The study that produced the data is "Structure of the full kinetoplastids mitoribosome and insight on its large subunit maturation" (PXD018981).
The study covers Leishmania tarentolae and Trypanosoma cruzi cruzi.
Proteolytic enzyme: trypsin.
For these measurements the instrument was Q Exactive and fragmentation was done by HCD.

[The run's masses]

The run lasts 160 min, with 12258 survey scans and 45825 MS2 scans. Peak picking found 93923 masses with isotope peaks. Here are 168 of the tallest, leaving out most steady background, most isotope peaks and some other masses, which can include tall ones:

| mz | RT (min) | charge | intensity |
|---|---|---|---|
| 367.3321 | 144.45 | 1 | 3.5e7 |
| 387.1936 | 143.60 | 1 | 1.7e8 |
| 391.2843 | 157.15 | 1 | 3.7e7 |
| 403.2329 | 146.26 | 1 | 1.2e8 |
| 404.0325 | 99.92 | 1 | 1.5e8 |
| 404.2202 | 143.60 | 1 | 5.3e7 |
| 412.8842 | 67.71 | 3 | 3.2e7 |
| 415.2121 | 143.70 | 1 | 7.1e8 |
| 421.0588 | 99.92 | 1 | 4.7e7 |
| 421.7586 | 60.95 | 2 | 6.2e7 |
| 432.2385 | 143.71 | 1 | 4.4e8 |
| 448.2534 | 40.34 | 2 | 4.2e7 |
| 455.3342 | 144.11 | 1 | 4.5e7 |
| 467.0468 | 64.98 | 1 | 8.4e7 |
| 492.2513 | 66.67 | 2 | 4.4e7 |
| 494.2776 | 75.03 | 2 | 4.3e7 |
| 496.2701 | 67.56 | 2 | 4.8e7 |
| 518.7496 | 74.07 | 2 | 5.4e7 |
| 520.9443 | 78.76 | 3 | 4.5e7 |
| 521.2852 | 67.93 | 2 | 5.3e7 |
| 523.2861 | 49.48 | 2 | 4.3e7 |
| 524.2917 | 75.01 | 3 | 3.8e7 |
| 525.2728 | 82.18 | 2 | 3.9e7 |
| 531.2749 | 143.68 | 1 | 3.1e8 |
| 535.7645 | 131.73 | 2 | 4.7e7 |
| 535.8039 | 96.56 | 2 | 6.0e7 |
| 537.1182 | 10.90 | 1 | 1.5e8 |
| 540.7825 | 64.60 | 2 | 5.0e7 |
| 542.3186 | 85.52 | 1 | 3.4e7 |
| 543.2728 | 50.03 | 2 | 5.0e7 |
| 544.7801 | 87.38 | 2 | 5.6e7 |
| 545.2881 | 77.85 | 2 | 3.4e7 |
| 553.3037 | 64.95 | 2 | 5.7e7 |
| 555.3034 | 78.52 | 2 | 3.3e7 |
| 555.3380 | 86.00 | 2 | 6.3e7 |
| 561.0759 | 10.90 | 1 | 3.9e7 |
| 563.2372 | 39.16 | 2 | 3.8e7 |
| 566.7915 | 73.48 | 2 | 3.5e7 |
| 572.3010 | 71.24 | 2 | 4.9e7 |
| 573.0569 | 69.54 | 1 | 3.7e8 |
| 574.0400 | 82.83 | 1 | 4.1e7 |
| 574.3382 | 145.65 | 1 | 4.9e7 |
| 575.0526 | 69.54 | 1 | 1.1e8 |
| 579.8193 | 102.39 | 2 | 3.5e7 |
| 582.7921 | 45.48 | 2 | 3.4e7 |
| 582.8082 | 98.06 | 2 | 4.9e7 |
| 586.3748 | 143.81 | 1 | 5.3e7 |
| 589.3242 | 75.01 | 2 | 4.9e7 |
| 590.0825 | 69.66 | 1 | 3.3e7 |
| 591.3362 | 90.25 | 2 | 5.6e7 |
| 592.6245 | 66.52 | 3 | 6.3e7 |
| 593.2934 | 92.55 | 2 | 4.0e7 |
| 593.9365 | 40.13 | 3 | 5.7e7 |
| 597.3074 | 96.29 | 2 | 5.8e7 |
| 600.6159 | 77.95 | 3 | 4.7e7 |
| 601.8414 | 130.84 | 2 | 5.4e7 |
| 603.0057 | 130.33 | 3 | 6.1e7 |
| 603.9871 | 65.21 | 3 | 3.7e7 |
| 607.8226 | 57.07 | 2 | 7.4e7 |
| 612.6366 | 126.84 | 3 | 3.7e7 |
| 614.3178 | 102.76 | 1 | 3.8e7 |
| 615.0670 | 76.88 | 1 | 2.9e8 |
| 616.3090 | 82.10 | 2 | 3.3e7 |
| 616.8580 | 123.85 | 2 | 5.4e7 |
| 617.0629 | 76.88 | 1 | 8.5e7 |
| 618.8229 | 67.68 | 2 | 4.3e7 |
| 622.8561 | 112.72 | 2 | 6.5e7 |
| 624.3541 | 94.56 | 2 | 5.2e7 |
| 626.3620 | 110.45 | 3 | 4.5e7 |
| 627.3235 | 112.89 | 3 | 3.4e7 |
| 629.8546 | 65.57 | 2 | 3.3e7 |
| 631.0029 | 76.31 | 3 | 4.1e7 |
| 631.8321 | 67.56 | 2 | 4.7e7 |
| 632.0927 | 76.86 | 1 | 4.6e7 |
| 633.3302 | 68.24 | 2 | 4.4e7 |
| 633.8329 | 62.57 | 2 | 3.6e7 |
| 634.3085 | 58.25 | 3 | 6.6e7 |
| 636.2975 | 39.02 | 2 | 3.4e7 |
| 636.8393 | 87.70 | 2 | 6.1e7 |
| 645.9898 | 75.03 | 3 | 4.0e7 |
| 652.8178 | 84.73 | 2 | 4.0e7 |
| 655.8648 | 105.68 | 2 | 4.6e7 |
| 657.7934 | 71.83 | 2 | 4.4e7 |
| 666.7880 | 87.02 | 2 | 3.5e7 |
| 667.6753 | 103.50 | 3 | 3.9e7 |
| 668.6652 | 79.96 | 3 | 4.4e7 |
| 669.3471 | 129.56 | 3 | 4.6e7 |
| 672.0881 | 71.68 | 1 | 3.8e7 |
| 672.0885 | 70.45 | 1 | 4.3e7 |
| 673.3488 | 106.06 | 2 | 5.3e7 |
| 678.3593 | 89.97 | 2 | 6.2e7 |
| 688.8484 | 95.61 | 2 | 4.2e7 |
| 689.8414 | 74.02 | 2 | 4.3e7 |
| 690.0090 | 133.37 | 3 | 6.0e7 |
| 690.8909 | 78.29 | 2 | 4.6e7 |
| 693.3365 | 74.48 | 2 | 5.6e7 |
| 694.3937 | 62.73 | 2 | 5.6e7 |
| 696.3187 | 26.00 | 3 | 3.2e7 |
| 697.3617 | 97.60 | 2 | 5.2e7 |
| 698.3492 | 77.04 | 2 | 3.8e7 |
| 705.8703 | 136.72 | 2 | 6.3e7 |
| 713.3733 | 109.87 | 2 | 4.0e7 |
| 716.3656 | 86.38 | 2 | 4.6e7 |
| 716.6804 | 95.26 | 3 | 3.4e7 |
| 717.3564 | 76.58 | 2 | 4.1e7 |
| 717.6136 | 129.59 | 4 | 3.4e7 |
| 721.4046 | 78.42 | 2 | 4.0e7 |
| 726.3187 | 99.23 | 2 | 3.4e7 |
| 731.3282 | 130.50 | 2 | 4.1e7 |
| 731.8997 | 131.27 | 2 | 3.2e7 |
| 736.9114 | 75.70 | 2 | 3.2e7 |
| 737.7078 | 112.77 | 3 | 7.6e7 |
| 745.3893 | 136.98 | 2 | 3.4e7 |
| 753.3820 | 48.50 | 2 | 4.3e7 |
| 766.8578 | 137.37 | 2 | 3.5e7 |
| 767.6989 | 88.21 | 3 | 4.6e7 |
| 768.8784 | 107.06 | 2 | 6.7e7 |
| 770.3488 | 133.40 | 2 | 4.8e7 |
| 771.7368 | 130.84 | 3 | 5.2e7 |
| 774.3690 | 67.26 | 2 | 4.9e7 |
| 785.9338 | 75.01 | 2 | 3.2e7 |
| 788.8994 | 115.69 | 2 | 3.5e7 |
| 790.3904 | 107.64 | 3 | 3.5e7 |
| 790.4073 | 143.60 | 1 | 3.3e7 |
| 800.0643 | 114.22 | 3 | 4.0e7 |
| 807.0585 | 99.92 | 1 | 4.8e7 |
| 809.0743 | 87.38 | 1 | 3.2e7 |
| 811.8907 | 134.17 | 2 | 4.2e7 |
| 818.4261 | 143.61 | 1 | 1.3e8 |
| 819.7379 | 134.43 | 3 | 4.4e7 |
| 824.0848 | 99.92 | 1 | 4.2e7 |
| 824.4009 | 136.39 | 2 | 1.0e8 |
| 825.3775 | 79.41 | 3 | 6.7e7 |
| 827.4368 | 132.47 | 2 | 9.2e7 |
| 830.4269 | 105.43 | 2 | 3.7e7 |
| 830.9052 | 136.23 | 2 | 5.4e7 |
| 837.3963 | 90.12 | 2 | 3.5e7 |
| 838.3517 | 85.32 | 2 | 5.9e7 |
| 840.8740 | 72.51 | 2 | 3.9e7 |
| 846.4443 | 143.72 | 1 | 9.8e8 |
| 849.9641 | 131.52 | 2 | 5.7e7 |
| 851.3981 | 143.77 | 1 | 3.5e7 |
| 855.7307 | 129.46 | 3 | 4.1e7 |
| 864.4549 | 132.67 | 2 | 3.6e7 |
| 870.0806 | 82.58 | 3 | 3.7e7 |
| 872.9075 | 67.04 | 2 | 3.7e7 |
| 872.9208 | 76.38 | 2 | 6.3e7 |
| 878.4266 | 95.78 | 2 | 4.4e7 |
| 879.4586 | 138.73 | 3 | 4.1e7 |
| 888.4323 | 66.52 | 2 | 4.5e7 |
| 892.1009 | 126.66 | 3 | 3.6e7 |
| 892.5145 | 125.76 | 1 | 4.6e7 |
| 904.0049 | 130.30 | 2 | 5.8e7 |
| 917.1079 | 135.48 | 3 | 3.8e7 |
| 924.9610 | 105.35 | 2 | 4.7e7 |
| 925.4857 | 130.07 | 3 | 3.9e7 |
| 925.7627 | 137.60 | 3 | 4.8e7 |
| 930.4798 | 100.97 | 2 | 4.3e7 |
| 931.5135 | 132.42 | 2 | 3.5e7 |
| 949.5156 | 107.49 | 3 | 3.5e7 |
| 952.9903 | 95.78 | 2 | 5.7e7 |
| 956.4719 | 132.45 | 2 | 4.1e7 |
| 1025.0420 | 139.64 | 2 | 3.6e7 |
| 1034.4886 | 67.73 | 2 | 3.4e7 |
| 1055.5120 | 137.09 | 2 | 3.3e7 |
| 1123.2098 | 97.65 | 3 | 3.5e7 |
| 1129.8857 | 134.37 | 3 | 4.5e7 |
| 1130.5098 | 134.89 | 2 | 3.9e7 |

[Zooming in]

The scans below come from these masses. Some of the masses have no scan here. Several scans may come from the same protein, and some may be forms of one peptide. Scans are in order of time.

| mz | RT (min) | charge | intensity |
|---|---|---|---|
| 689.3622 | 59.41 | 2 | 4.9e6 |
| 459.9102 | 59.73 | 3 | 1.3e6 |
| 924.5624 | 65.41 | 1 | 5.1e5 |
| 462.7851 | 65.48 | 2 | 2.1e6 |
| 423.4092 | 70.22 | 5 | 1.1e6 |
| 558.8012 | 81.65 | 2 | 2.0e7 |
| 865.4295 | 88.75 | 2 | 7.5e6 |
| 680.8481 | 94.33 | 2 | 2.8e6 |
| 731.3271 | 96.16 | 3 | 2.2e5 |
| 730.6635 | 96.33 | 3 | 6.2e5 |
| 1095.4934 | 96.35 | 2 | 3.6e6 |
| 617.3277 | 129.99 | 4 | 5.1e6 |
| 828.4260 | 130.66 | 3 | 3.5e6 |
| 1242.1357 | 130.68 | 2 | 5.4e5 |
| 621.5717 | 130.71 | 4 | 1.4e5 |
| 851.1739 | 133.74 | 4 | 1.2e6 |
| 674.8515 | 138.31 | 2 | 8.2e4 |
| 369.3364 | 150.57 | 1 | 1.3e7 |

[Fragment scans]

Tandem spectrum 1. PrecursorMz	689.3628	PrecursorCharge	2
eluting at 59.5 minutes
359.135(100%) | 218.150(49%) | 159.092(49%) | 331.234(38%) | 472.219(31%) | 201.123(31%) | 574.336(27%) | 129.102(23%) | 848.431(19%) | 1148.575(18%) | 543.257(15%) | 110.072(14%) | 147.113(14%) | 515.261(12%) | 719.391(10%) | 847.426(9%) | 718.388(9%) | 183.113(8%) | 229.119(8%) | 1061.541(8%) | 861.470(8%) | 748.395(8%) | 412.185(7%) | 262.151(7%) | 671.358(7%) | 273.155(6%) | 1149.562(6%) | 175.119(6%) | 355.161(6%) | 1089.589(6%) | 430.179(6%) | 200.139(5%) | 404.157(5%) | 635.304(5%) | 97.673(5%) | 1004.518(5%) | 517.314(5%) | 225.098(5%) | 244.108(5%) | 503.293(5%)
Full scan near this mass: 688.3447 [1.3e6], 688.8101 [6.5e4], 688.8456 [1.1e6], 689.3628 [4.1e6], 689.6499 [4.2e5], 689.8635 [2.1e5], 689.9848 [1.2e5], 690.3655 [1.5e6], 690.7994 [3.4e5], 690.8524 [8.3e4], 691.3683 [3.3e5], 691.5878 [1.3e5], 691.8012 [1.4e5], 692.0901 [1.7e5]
Marked peaks: 175.119 y1+ +R, 635.304 y6+, 748.395 y7+ +L, 861.470 y8+ +L, 1089.589 y10+ +DI, 404.157 b3+ +C(+57.02)KD
Proposed peptides:
  C(+57.02)KDILLSSATNR (0.90)
Source protein: Metallo-beta-lactamase family protein-like protein (LtaPh_2308000, A0A640KI35)

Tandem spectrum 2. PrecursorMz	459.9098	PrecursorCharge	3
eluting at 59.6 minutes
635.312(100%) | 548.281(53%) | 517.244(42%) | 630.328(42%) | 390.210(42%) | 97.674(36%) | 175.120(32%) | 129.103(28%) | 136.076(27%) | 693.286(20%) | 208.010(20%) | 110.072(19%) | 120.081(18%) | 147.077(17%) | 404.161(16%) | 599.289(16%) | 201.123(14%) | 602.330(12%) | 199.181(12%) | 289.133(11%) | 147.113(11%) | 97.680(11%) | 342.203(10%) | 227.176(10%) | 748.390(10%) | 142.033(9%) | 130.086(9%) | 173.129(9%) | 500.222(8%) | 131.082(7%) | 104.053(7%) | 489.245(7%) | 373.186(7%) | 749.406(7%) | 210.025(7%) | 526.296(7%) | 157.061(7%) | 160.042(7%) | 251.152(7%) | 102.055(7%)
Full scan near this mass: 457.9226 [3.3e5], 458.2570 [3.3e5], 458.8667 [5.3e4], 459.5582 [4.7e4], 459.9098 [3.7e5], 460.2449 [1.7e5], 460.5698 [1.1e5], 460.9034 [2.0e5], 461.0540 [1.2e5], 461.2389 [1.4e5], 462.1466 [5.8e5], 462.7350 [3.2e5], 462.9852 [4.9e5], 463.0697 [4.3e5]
The same neutral mass as scan 1, at another charge and at about the same time. Shared peaks include scan 1's b3+, y1+, y6+ and y7+.
Marked peaks: 175.120 y1+ +R, 390.210 y3+ +TN, 548.281 y5+ +SA, 635.312 y6+ +S, 748.390 y7+ +L, 289.133 b2+ +C(+57.02)K, 404.161 b3+ +D, 517.244 b4+ +I, 630.328 b5+ +L, 373.186 y3-NH3+, 500.222 b4-NH3+, 602.330 a5+, 173.129 internal LS-CO, 199.181 internal IL-CO, 201.123 internal LS, 227.176 internal IL, 342.203 internal DIL
Proposed peptides:
  C(+57.02)KDILLSSATNR (0.99)
Source protein: Metallo-beta-lactamase family protein-like protein (LtaPh_2308000, A0A640KI35)

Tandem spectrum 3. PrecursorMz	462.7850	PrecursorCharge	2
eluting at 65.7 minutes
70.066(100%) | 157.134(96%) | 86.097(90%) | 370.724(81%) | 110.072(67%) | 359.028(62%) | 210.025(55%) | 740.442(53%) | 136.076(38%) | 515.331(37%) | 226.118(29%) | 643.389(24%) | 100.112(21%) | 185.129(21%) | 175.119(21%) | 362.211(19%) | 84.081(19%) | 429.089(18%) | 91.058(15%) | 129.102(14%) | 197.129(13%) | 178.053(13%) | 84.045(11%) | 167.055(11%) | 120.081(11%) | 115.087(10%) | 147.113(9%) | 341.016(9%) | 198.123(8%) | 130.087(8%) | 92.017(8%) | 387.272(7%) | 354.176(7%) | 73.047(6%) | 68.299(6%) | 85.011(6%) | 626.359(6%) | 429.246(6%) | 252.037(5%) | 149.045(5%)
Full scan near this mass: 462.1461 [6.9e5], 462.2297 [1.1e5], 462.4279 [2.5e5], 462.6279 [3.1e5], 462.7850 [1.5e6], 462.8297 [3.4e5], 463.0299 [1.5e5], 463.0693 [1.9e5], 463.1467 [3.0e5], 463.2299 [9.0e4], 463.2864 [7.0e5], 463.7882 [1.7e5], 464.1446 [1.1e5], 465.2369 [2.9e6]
Marked peaks: 175.119 y1+ +R, 387.272 y3+ +LV, 515.331 y4+ +Q, 643.389 y5+ +Q, 740.442 y6+ +P, 370.724 y6++, 185.129 b2+ +AL, 626.359 y5-NH3+, 362.211 y6-NH3++, 157.134 a2+, 198.123 internal PQ-CO, 226.118 internal PQ, 354.176 internal PQQ, 70.066 P immonium, 84.045 Q-NH3 immonium, 86.097 L/I immonium
Proposed peptides:
  ALPQQLVR (0.99)
Source protein: Metallo-beta-lactamase family protein-like protein (LtaPh_2308000, A0A640KI35)

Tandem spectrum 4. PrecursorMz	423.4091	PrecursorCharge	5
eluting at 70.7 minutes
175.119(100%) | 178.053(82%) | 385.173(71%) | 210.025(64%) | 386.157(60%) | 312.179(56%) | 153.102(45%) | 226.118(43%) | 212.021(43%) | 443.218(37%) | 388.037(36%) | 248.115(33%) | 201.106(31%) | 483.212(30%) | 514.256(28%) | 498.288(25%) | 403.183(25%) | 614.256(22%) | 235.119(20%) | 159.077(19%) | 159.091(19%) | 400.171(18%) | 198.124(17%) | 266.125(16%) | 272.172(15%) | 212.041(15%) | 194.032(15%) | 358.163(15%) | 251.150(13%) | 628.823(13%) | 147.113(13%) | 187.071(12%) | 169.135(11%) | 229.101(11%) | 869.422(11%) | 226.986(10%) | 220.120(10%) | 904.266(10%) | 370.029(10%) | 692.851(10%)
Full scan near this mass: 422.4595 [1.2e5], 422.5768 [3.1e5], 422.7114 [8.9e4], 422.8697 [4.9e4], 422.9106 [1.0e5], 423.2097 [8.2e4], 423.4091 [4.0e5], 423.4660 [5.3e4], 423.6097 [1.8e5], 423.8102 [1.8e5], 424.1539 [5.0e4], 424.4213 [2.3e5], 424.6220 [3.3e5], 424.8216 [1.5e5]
Marked peaks: no assignments
Proposed peptides: unknown

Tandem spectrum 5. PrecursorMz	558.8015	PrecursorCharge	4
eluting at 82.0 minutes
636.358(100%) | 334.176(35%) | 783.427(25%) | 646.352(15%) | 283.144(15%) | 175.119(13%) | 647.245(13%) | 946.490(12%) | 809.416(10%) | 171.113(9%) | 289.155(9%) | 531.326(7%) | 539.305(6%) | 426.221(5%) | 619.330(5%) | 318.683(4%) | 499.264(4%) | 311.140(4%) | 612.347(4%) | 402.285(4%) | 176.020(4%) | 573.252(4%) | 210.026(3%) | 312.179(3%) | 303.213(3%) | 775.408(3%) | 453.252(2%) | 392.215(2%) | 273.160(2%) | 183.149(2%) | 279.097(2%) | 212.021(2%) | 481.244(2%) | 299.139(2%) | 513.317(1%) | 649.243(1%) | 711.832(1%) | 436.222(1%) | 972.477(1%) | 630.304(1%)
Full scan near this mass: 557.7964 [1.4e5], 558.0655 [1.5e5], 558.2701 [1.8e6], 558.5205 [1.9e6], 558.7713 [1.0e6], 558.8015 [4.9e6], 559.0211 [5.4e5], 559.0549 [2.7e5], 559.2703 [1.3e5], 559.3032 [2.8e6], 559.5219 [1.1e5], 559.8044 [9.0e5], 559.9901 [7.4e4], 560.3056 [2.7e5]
Marked peaks: 175.119 y1+ +R, 312.179 y2+ +H, 426.221 y3+ +N, 539.305 y4+ +I, 636.358 y5+ +P, 318.683 y5++, 783.427 y6+ +F, 392.215 y6++, 946.490 y7+ +Y, 646.352 b6+, 619.330 y5-NH3+, 171.113 internal AV, 283.144 internal YF-CO, 311.140 internal YF, 334.176 internal GLY, 481.244 internal GLYF
Proposed peptides:
  TFAVVQKGERGLYFPINHR (0.90)

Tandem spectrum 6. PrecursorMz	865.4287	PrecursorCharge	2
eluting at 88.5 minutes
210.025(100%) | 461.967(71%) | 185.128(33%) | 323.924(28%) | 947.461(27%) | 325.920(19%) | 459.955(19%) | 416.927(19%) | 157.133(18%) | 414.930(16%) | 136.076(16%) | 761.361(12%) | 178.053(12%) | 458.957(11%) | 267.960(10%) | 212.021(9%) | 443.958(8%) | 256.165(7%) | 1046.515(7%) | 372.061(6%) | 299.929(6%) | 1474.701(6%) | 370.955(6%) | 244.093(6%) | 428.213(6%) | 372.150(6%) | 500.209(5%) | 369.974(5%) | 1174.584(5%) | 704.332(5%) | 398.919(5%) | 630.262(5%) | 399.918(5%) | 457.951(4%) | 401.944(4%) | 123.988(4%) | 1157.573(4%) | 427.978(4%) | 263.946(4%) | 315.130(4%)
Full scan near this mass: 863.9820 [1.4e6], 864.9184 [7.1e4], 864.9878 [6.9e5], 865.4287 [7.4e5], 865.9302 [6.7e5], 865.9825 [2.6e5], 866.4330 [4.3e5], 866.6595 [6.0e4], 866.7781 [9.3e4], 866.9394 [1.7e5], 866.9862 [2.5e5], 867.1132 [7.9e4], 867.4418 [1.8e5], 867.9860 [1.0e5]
Marked peaks: 704.332 y6+, 761.361 y7+ +G, 947.461 y9+ +SV, 1046.515 y10+ +V, 1174.584 y11+ +Q, 1474.701 y14+ +GDQ, 185.128 b2+ +LA, 256.165 b3+ +A, 428.213 b5+ +GD, 1157.573 y11-NH3+, 157.133 a2+, 244.093 internal AGD, 315.130 internal AAGD, 372.150 internal DQQ, 136.076 Y immonium
Proposed peptides:
  LAAGDQQVSVGHNTGYL (0.99)
Source protein: Metallo-beta-lactamase family protein-like protein (LtaPh_2308000, A0A640KI35)

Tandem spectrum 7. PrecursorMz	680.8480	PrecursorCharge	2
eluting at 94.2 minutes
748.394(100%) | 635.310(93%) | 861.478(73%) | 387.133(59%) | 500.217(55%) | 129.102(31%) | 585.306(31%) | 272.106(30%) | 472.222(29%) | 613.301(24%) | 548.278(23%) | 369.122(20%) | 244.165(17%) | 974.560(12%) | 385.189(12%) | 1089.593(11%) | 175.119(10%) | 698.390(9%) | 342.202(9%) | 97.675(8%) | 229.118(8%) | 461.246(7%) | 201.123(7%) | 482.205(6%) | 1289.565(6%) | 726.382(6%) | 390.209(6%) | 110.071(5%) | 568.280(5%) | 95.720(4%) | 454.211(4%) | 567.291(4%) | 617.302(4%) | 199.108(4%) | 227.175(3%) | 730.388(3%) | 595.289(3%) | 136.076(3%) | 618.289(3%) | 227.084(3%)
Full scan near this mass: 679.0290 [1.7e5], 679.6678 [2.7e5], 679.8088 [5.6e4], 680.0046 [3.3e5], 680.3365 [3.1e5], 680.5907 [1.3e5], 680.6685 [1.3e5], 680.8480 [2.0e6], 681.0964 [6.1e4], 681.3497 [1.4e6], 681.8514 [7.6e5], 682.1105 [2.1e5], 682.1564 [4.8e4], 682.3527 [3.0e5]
Relative to scan 2, this peptide measures about 17.03 Da lighter. Recurring here: scan 2's y1+, y3+, y5+, y6+ and y7+. Shifted by that mass: that scan's b2+ to 272.106, b3+ to 387.133, b4+ to 500.217, b5+ to 613.301.
Marked peaks: 175.119 y1+ +R, 390.209 y3+ +TN, 461.246 y4+ +A, 548.278 y5+ +S, 635.310 y6+ +S, 748.394 y7+ +L, 861.478 y8+ +L, 974.560 y9+ +I, 1089.593 y10+ +D, 272.106 b2+ +C(+39.99)K, 387.133 b3+ +D, 500.217 b4+ +I, 613.301 b5+ +L, 726.382 b6+ +L, 617.302 y6-H2O+, 618.289 y6-NH3+, 730.388 y7-H2O+, 369.122 b3-H2O+, 482.205 b4-H2O+, 595.289 b5-H2O+, 472.222 a4+, 585.306 a5+, 698.390 a6+, 201.123 internal LS, 227.175 internal IL, 229.118 internal DI, 342.202 internal DIL
Proposed peptides:
  C(+39.99)KDILLSSATNR (0.75)
Source protein: Metallo-beta-lactamase family protein-like protein (LtaPh_2308000, A0A640KI35), if the peptide is right

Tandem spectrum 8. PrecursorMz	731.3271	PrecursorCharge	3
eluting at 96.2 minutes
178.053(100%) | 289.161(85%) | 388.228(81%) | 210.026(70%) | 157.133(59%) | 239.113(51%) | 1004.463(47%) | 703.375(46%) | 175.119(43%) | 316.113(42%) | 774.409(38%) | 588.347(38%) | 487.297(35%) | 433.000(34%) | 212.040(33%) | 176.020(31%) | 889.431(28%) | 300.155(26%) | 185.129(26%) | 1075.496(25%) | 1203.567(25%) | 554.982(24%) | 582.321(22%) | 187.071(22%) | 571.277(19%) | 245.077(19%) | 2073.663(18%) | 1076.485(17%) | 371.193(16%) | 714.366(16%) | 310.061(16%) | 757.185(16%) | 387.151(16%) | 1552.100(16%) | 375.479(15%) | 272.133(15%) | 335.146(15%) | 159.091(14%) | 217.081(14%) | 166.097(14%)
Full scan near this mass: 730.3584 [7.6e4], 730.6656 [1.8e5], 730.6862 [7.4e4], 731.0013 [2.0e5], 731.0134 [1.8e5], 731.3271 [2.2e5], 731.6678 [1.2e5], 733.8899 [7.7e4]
Marked peaks: 175.119 y1+ +R, 289.161 y3+ +GG, 388.228 y4+ +V, 487.297 y5+ +V, 588.347 y6+ +T, 703.375 y7+ +D, 774.409 y8+ +A, 889.431 y9+ +D, 1004.463 y10+ +D, 1075.496 y11+ +A, 1203.567 y13+ +GA, 185.129 b2+ +AL, 300.155 b3+ +D, 571.277 b6+ +EAA, 272.133 y3-NH3+, 157.133 a2+, 187.071 internal EG, 217.081 internal SE, 245.077 internal DE, 316.113 internal DEA, 387.151 internal DEAA
Proposed peptides:
  ALDEAAASEEGAADDADTVVGGR at M+2 (0.90)
Source protein: Metallo-beta-lactamase family protein-like protein (LtaPh_2308000, A0A640KI35)

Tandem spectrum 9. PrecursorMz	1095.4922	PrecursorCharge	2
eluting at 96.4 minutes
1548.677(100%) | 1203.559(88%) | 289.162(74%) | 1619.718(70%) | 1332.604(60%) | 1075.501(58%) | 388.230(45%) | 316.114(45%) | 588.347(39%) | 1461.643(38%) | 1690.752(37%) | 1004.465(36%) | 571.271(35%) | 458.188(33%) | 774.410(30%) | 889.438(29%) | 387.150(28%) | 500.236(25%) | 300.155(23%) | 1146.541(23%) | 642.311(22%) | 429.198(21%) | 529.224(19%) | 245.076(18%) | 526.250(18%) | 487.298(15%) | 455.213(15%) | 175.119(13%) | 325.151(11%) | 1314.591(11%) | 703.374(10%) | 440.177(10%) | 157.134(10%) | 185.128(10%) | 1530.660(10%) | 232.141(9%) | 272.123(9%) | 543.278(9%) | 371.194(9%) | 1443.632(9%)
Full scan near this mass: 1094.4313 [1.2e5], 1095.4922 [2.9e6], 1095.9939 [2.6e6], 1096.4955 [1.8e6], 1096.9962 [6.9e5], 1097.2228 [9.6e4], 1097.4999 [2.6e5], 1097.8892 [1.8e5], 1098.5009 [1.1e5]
Marked peaks: 175.119 y1+ +R, 232.141 y2+ +G, 289.162 y3+ +G, 388.230 y4+ +V, 487.298 y5+ +V, 588.347 y6+ +T, 703.374 y7+ +D, 774.410 y8+ +A, 889.438 y9+ +D, 1004.465 y10+ +D, 1075.501 y11+ +A, 1146.541 y12+ +A, 1203.559 y13+ +G, 1332.604 y14+ +E, 1461.643 y15+ +E, 1548.677 y16+ +S, 1619.718 y17+ +A, 1690.752 y18+ +A, 185.128 b2+ +AL, 300.155 b3+ +D, 429.198 b4+ +E, 500.236 b5+ +A, 571.271 b6+ +A, 642.311 b7+ +A, 1314.591 y14-H2O+, 1443.632 y15-H2O+, 1530.660 y16-H2O+, 157.134 a2+, 543.278 a6+, 245.076 internal DE, 272.123 internal EAA, 316.114 internal DEA, 387.150 internal DEAA
Proposed peptides:
  ALDEAAASEEGAADDADTVVGGR (0.99)
Source protein: Metallo-beta-lactamase family protein-like protein (LtaPh_2308000, A0A640KI35)

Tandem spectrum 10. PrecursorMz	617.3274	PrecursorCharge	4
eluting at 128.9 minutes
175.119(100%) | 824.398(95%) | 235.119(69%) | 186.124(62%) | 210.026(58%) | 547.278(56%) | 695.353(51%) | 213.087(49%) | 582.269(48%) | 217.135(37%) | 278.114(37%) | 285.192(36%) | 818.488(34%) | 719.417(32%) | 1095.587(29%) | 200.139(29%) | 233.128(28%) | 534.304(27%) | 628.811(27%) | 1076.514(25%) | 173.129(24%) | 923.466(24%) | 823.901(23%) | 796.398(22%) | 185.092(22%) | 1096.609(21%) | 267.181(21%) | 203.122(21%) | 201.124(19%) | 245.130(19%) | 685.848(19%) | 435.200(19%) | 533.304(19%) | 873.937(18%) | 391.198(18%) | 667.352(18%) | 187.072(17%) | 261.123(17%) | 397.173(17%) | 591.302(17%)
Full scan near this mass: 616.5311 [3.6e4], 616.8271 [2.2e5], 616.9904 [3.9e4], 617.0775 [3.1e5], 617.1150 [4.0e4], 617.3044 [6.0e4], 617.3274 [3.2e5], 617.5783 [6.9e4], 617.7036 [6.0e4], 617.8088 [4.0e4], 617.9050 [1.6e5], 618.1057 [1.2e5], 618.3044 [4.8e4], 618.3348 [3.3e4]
Marked peaks: 175.119 y1+ +R, 667.352 y11++, 719.417 b6+, 818.488 b7+ +V
Proposed peptides:
  DKALYKVVTDHHLAEVWASQR (0.35)
Source protein: Abc transporter, putative (LtaPh_1507400, A0A640KCW3), if the peptide is right

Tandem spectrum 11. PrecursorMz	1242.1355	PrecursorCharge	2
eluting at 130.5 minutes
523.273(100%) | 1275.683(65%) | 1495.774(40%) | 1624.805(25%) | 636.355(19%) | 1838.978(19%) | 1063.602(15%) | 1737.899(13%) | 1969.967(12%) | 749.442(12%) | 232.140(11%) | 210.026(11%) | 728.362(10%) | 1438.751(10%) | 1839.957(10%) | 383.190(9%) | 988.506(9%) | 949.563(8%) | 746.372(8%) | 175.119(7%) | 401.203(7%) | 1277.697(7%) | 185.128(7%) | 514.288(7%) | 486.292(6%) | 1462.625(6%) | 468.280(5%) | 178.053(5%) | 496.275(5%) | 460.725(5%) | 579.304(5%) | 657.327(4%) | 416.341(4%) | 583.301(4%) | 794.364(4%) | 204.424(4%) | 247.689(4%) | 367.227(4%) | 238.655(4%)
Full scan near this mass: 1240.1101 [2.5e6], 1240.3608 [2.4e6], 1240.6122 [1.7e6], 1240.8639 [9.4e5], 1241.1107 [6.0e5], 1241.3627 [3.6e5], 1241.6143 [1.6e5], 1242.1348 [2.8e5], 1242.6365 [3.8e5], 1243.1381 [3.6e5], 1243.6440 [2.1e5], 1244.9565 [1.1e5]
Marked peaks: 175.119 y1+ +R, 232.140 y2+ +G, 523.273 y5+ +PGH, 636.355 y6+ +L, 749.442 y7+ +L, 949.563 y9+ +TV, 1063.602 y10+ +N, 1275.683 y12+ +PD, 1438.751 y13+ +Y, 1495.774 y14+ +G, 1624.805 y15+ +E, 1737.899 y16+ +L, 1969.967 y18+ +MT, 185.128 b2+ +LA, 401.203 b4+ +ES, 514.288 b5+ +L, 746.372 b7+ +MT, 988.506 b9+ +LE, 383.190 b4-H2O+, 496.275 b5-H2O+, 728.362 b7-H2O+, 486.292 a5+
Proposed peptides:
  LAESLMTLEGYPDNTVLLPGHGR (0.99)
Source protein: Metallo-beta-lactamase family protein-like protein (LtaPh_2308000, A0A640KI35)

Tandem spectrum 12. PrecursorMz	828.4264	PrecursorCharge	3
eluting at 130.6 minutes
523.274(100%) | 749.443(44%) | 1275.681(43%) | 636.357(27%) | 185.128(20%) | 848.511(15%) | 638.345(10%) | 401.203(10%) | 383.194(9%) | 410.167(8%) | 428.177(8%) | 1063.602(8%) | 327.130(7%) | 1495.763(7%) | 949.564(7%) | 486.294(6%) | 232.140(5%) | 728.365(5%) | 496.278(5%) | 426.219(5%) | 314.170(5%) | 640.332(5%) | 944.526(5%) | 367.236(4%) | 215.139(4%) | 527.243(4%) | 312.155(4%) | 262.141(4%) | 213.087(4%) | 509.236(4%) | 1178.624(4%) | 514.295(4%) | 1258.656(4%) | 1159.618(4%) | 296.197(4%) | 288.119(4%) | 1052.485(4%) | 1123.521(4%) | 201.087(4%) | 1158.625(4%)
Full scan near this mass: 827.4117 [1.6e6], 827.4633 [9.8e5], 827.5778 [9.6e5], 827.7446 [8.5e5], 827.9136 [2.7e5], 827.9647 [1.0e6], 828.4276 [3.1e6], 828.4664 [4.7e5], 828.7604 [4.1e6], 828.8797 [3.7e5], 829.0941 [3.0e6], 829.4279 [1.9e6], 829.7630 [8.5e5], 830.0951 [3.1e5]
The same neutral mass as scan 11, at another charge and at about the same time. Recurring here: scan 11's y2+, y5+, y6+, y7+, y9+, y10+, y12+ and y14+.
Marked peaks: 232.140 y2+ +GR, 426.219 y4+ +GH, 523.274 y5+ +P, 262.141 y5++, 636.357 y6+ +L, 749.443 y7+ +L, 848.511 y8+ +V, 949.564 y9+ +T, 1063.602 y10+ +N, 1178.624 y11+ +D, 1275.681 y12+ +P, 638.345 y12++, 1495.763 y14+ +GY, 185.128 b2+ +LA, 314.170 b3+ +E, 401.203 b4+ +S, 1258.656 y12-NH3+, 383.194 b4-H2O+, 496.278 b5-H2O+, 728.365 b7-H2O+, 201.087 internal AE, 213.087 internal PD, 215.139 internal TL, 288.119 internal AES, 327.130 internal PDN, 428.177 internal PDNT, 527.243 internal PDNTV, 640.332 internal PDNTVL
Proposed peptides:
  LAESLMTLEGYPDNTVLLPGHGR (0.99)
Source protein: Metallo-beta-lactamase family protein-like protein (LtaPh_2308000, A0A640KI35)

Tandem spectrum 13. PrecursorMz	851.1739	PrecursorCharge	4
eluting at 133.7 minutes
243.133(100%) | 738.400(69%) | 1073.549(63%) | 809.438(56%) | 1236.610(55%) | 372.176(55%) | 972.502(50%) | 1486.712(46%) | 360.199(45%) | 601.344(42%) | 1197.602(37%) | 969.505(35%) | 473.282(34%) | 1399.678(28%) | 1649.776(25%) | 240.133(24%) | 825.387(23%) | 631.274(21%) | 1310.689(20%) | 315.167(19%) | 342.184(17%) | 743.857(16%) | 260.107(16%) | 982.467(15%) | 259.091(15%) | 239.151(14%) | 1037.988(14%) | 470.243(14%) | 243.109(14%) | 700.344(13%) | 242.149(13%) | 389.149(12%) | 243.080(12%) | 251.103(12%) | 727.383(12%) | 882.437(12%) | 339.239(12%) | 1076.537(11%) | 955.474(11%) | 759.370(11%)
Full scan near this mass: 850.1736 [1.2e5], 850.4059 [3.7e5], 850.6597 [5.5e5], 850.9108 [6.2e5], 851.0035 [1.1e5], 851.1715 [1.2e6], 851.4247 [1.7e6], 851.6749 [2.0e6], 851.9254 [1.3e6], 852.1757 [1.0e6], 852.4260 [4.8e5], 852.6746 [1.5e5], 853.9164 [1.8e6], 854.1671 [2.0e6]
Marked peaks: 360.199 y3+ +GQR, 473.282 y4+ +I, 601.344 y5+ +Q, 738.400 y6+ +H, 809.438 y7+ +A, 972.502 y8+ +Y, 1073.549 y9+ +T, 1236.610 y10+ +Y, 1399.678 y11+ +Y, 700.344 y11++, 1486.712 y12+ +S, 743.857 y12++, 1649.776 y13+ +Y, 825.387 y13++, 982.467 y16++ +NSL, 243.133 b2+ +IE, 372.176 b3+ +E, 631.274 b5+ +MQ, 759.370 b6+ +K, 969.505 b8+ +PL, 1197.602 b10+ +PM, 1310.689 b11+ +L, 955.474 y8-NH3+, 1037.988 y17-NH3++, 242.149 internal LQ, 243.109 internal QN, 251.103 internal YS, 259.091 internal EE, 260.107 internal MQ, 315.167 internal NSL, 339.239 internal KPL, 342.184 internal LPM, 389.149 internal EMQ, 470.243 internal PMLQ
Proposed peptides:
  IEEMQKPLPMLQNSLYSYYTYAHQIGQR (0.99)
Source protein: Metallo-beta-lactamase family protein-like protein (LtaPh_2308000, A0A640KI35)

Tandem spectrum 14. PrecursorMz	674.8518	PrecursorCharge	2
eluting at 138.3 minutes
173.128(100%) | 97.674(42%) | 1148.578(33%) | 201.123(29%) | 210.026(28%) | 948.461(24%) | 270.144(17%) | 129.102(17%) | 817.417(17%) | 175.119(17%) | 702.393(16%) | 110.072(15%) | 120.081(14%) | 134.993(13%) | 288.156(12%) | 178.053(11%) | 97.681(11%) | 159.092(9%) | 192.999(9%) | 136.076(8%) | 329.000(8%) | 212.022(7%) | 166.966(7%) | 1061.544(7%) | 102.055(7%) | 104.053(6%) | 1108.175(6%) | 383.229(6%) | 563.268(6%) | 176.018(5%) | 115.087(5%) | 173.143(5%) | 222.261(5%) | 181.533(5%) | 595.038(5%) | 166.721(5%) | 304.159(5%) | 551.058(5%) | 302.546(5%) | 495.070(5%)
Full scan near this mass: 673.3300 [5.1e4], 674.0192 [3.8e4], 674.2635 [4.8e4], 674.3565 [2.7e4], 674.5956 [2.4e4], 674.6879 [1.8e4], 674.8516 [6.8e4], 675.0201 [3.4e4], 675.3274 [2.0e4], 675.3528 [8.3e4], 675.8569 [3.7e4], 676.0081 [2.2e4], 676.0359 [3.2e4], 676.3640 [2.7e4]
Marked peaks: 175.119 y1+ +R, 304.159 y2+ +E, 702.393 y5+ +WVL, 817.417 y6+ +D, 948.461 y7+ +M, 1061.544 y8+ +L, 1148.578 y9+ +S, 201.123 b2+ +SI, 288.156 b3+ +S, 270.144 b3-H2O+, 383.229 b4-H2O+, 173.128 a2+, 102.055 E immonium, 104.053 M immonium, 159.092 W immonium
Proposed peptides:
  SISLMDWVLER (0.99)
Source protein: Enoyl-coA hydratase/enoyl-coA isomerase/3-hydroxyacyl-coA dehydrogenase, putative (LtaPh_2615900, A0A640KJL9)

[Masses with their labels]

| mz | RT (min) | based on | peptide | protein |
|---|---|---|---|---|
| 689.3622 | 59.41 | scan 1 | C(+57.02)KDILLSSATNR | Metallo-beta-lactamase family protein-like protein (A0A640KI35) |
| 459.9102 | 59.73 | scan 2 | C(+57.02)KDILLSSATNR | Metallo-beta-lactamase family protein-like protein (A0A640KI35) |
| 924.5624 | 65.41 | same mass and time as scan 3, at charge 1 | ALPQQLVR | Metallo-beta-lactamase family protein-like protein (A0A640KI35) |
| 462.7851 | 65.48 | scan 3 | ALPQQLVR | Metallo-beta-lactamase family protein-like protein (A0A640KI35) |
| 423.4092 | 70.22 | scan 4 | unlabelled | - |
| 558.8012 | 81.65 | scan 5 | TFAVVQKGERGLYFPINHR | - |
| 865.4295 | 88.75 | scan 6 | LAAGDQQVSVGHNTGYL | Metallo-beta-lactamase family protein-like protein (A0A640KI35) |
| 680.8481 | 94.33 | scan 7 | C(+39.99)KDILLSSATNR (uncertain) | Metallo-beta-lactamase family protein-like protein (A0A640KI35), if the peptide is right |
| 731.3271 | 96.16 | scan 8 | ALDEAAASEEGAADDADTVVGGR at M+2 | Metallo-beta-lactamase family protein-like protein (A0A640KI35) |
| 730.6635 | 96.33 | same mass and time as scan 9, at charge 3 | ALDEAAASEEGAADDADTVVGGR | Metallo-beta-lactamase family protein-like protein (A0A640KI35) |
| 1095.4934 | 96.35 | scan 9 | ALDEAAASEEGAADDADTVVGGR | Metallo-beta-lactamase family protein-like protein (A0A640KI35) |
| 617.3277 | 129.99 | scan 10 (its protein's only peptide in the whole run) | DKALYKVVTDHHLAEVWASQR (only a guess) | Abc transporter, putative (A0A640KCW3), if the peptide is right (rests on one peptide) |
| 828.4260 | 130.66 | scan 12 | LAESLMTLEGYPDNTVLLPGHGR | Metallo-beta-lactamase family protein-like protein (A0A640KI35) |
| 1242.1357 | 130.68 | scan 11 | LAESLMTLEGYPDNTVLLPGHGR | Metallo-beta-lactamase family protein-like protein (A0A640KI35) |
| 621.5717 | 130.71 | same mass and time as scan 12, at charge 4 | LAESLMTLEGYPDNTVLLPGHGR | Metallo-beta-lactamase family protein-like protein (A0A640KI35) |
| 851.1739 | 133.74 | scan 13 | IEEMQKPLPMLQNSLYSYYTYAHQIGQR | Metallo-beta-lactamase family protein-like protein (A0A640KI35) |
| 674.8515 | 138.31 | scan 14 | SISLMDWVLER | Enoyl-coA hydratase/enoyl-coA isomerase/3-hydroxyacyl-coA dehydrogenase, putative (A0A640KJL9) |
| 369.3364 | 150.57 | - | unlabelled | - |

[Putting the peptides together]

- Scans 1, 2, 3, 6, 8, 9, 11, 12 and 13: 6 peptides of Metallo-beta-lactamase family protein-like protein (LtaPh_2308000, A0A640KI35). These scans cover residues 182-209, 212-234, 241-260, 320-342 and 363-379 of its 379 residues. Scan 7 may belong here too.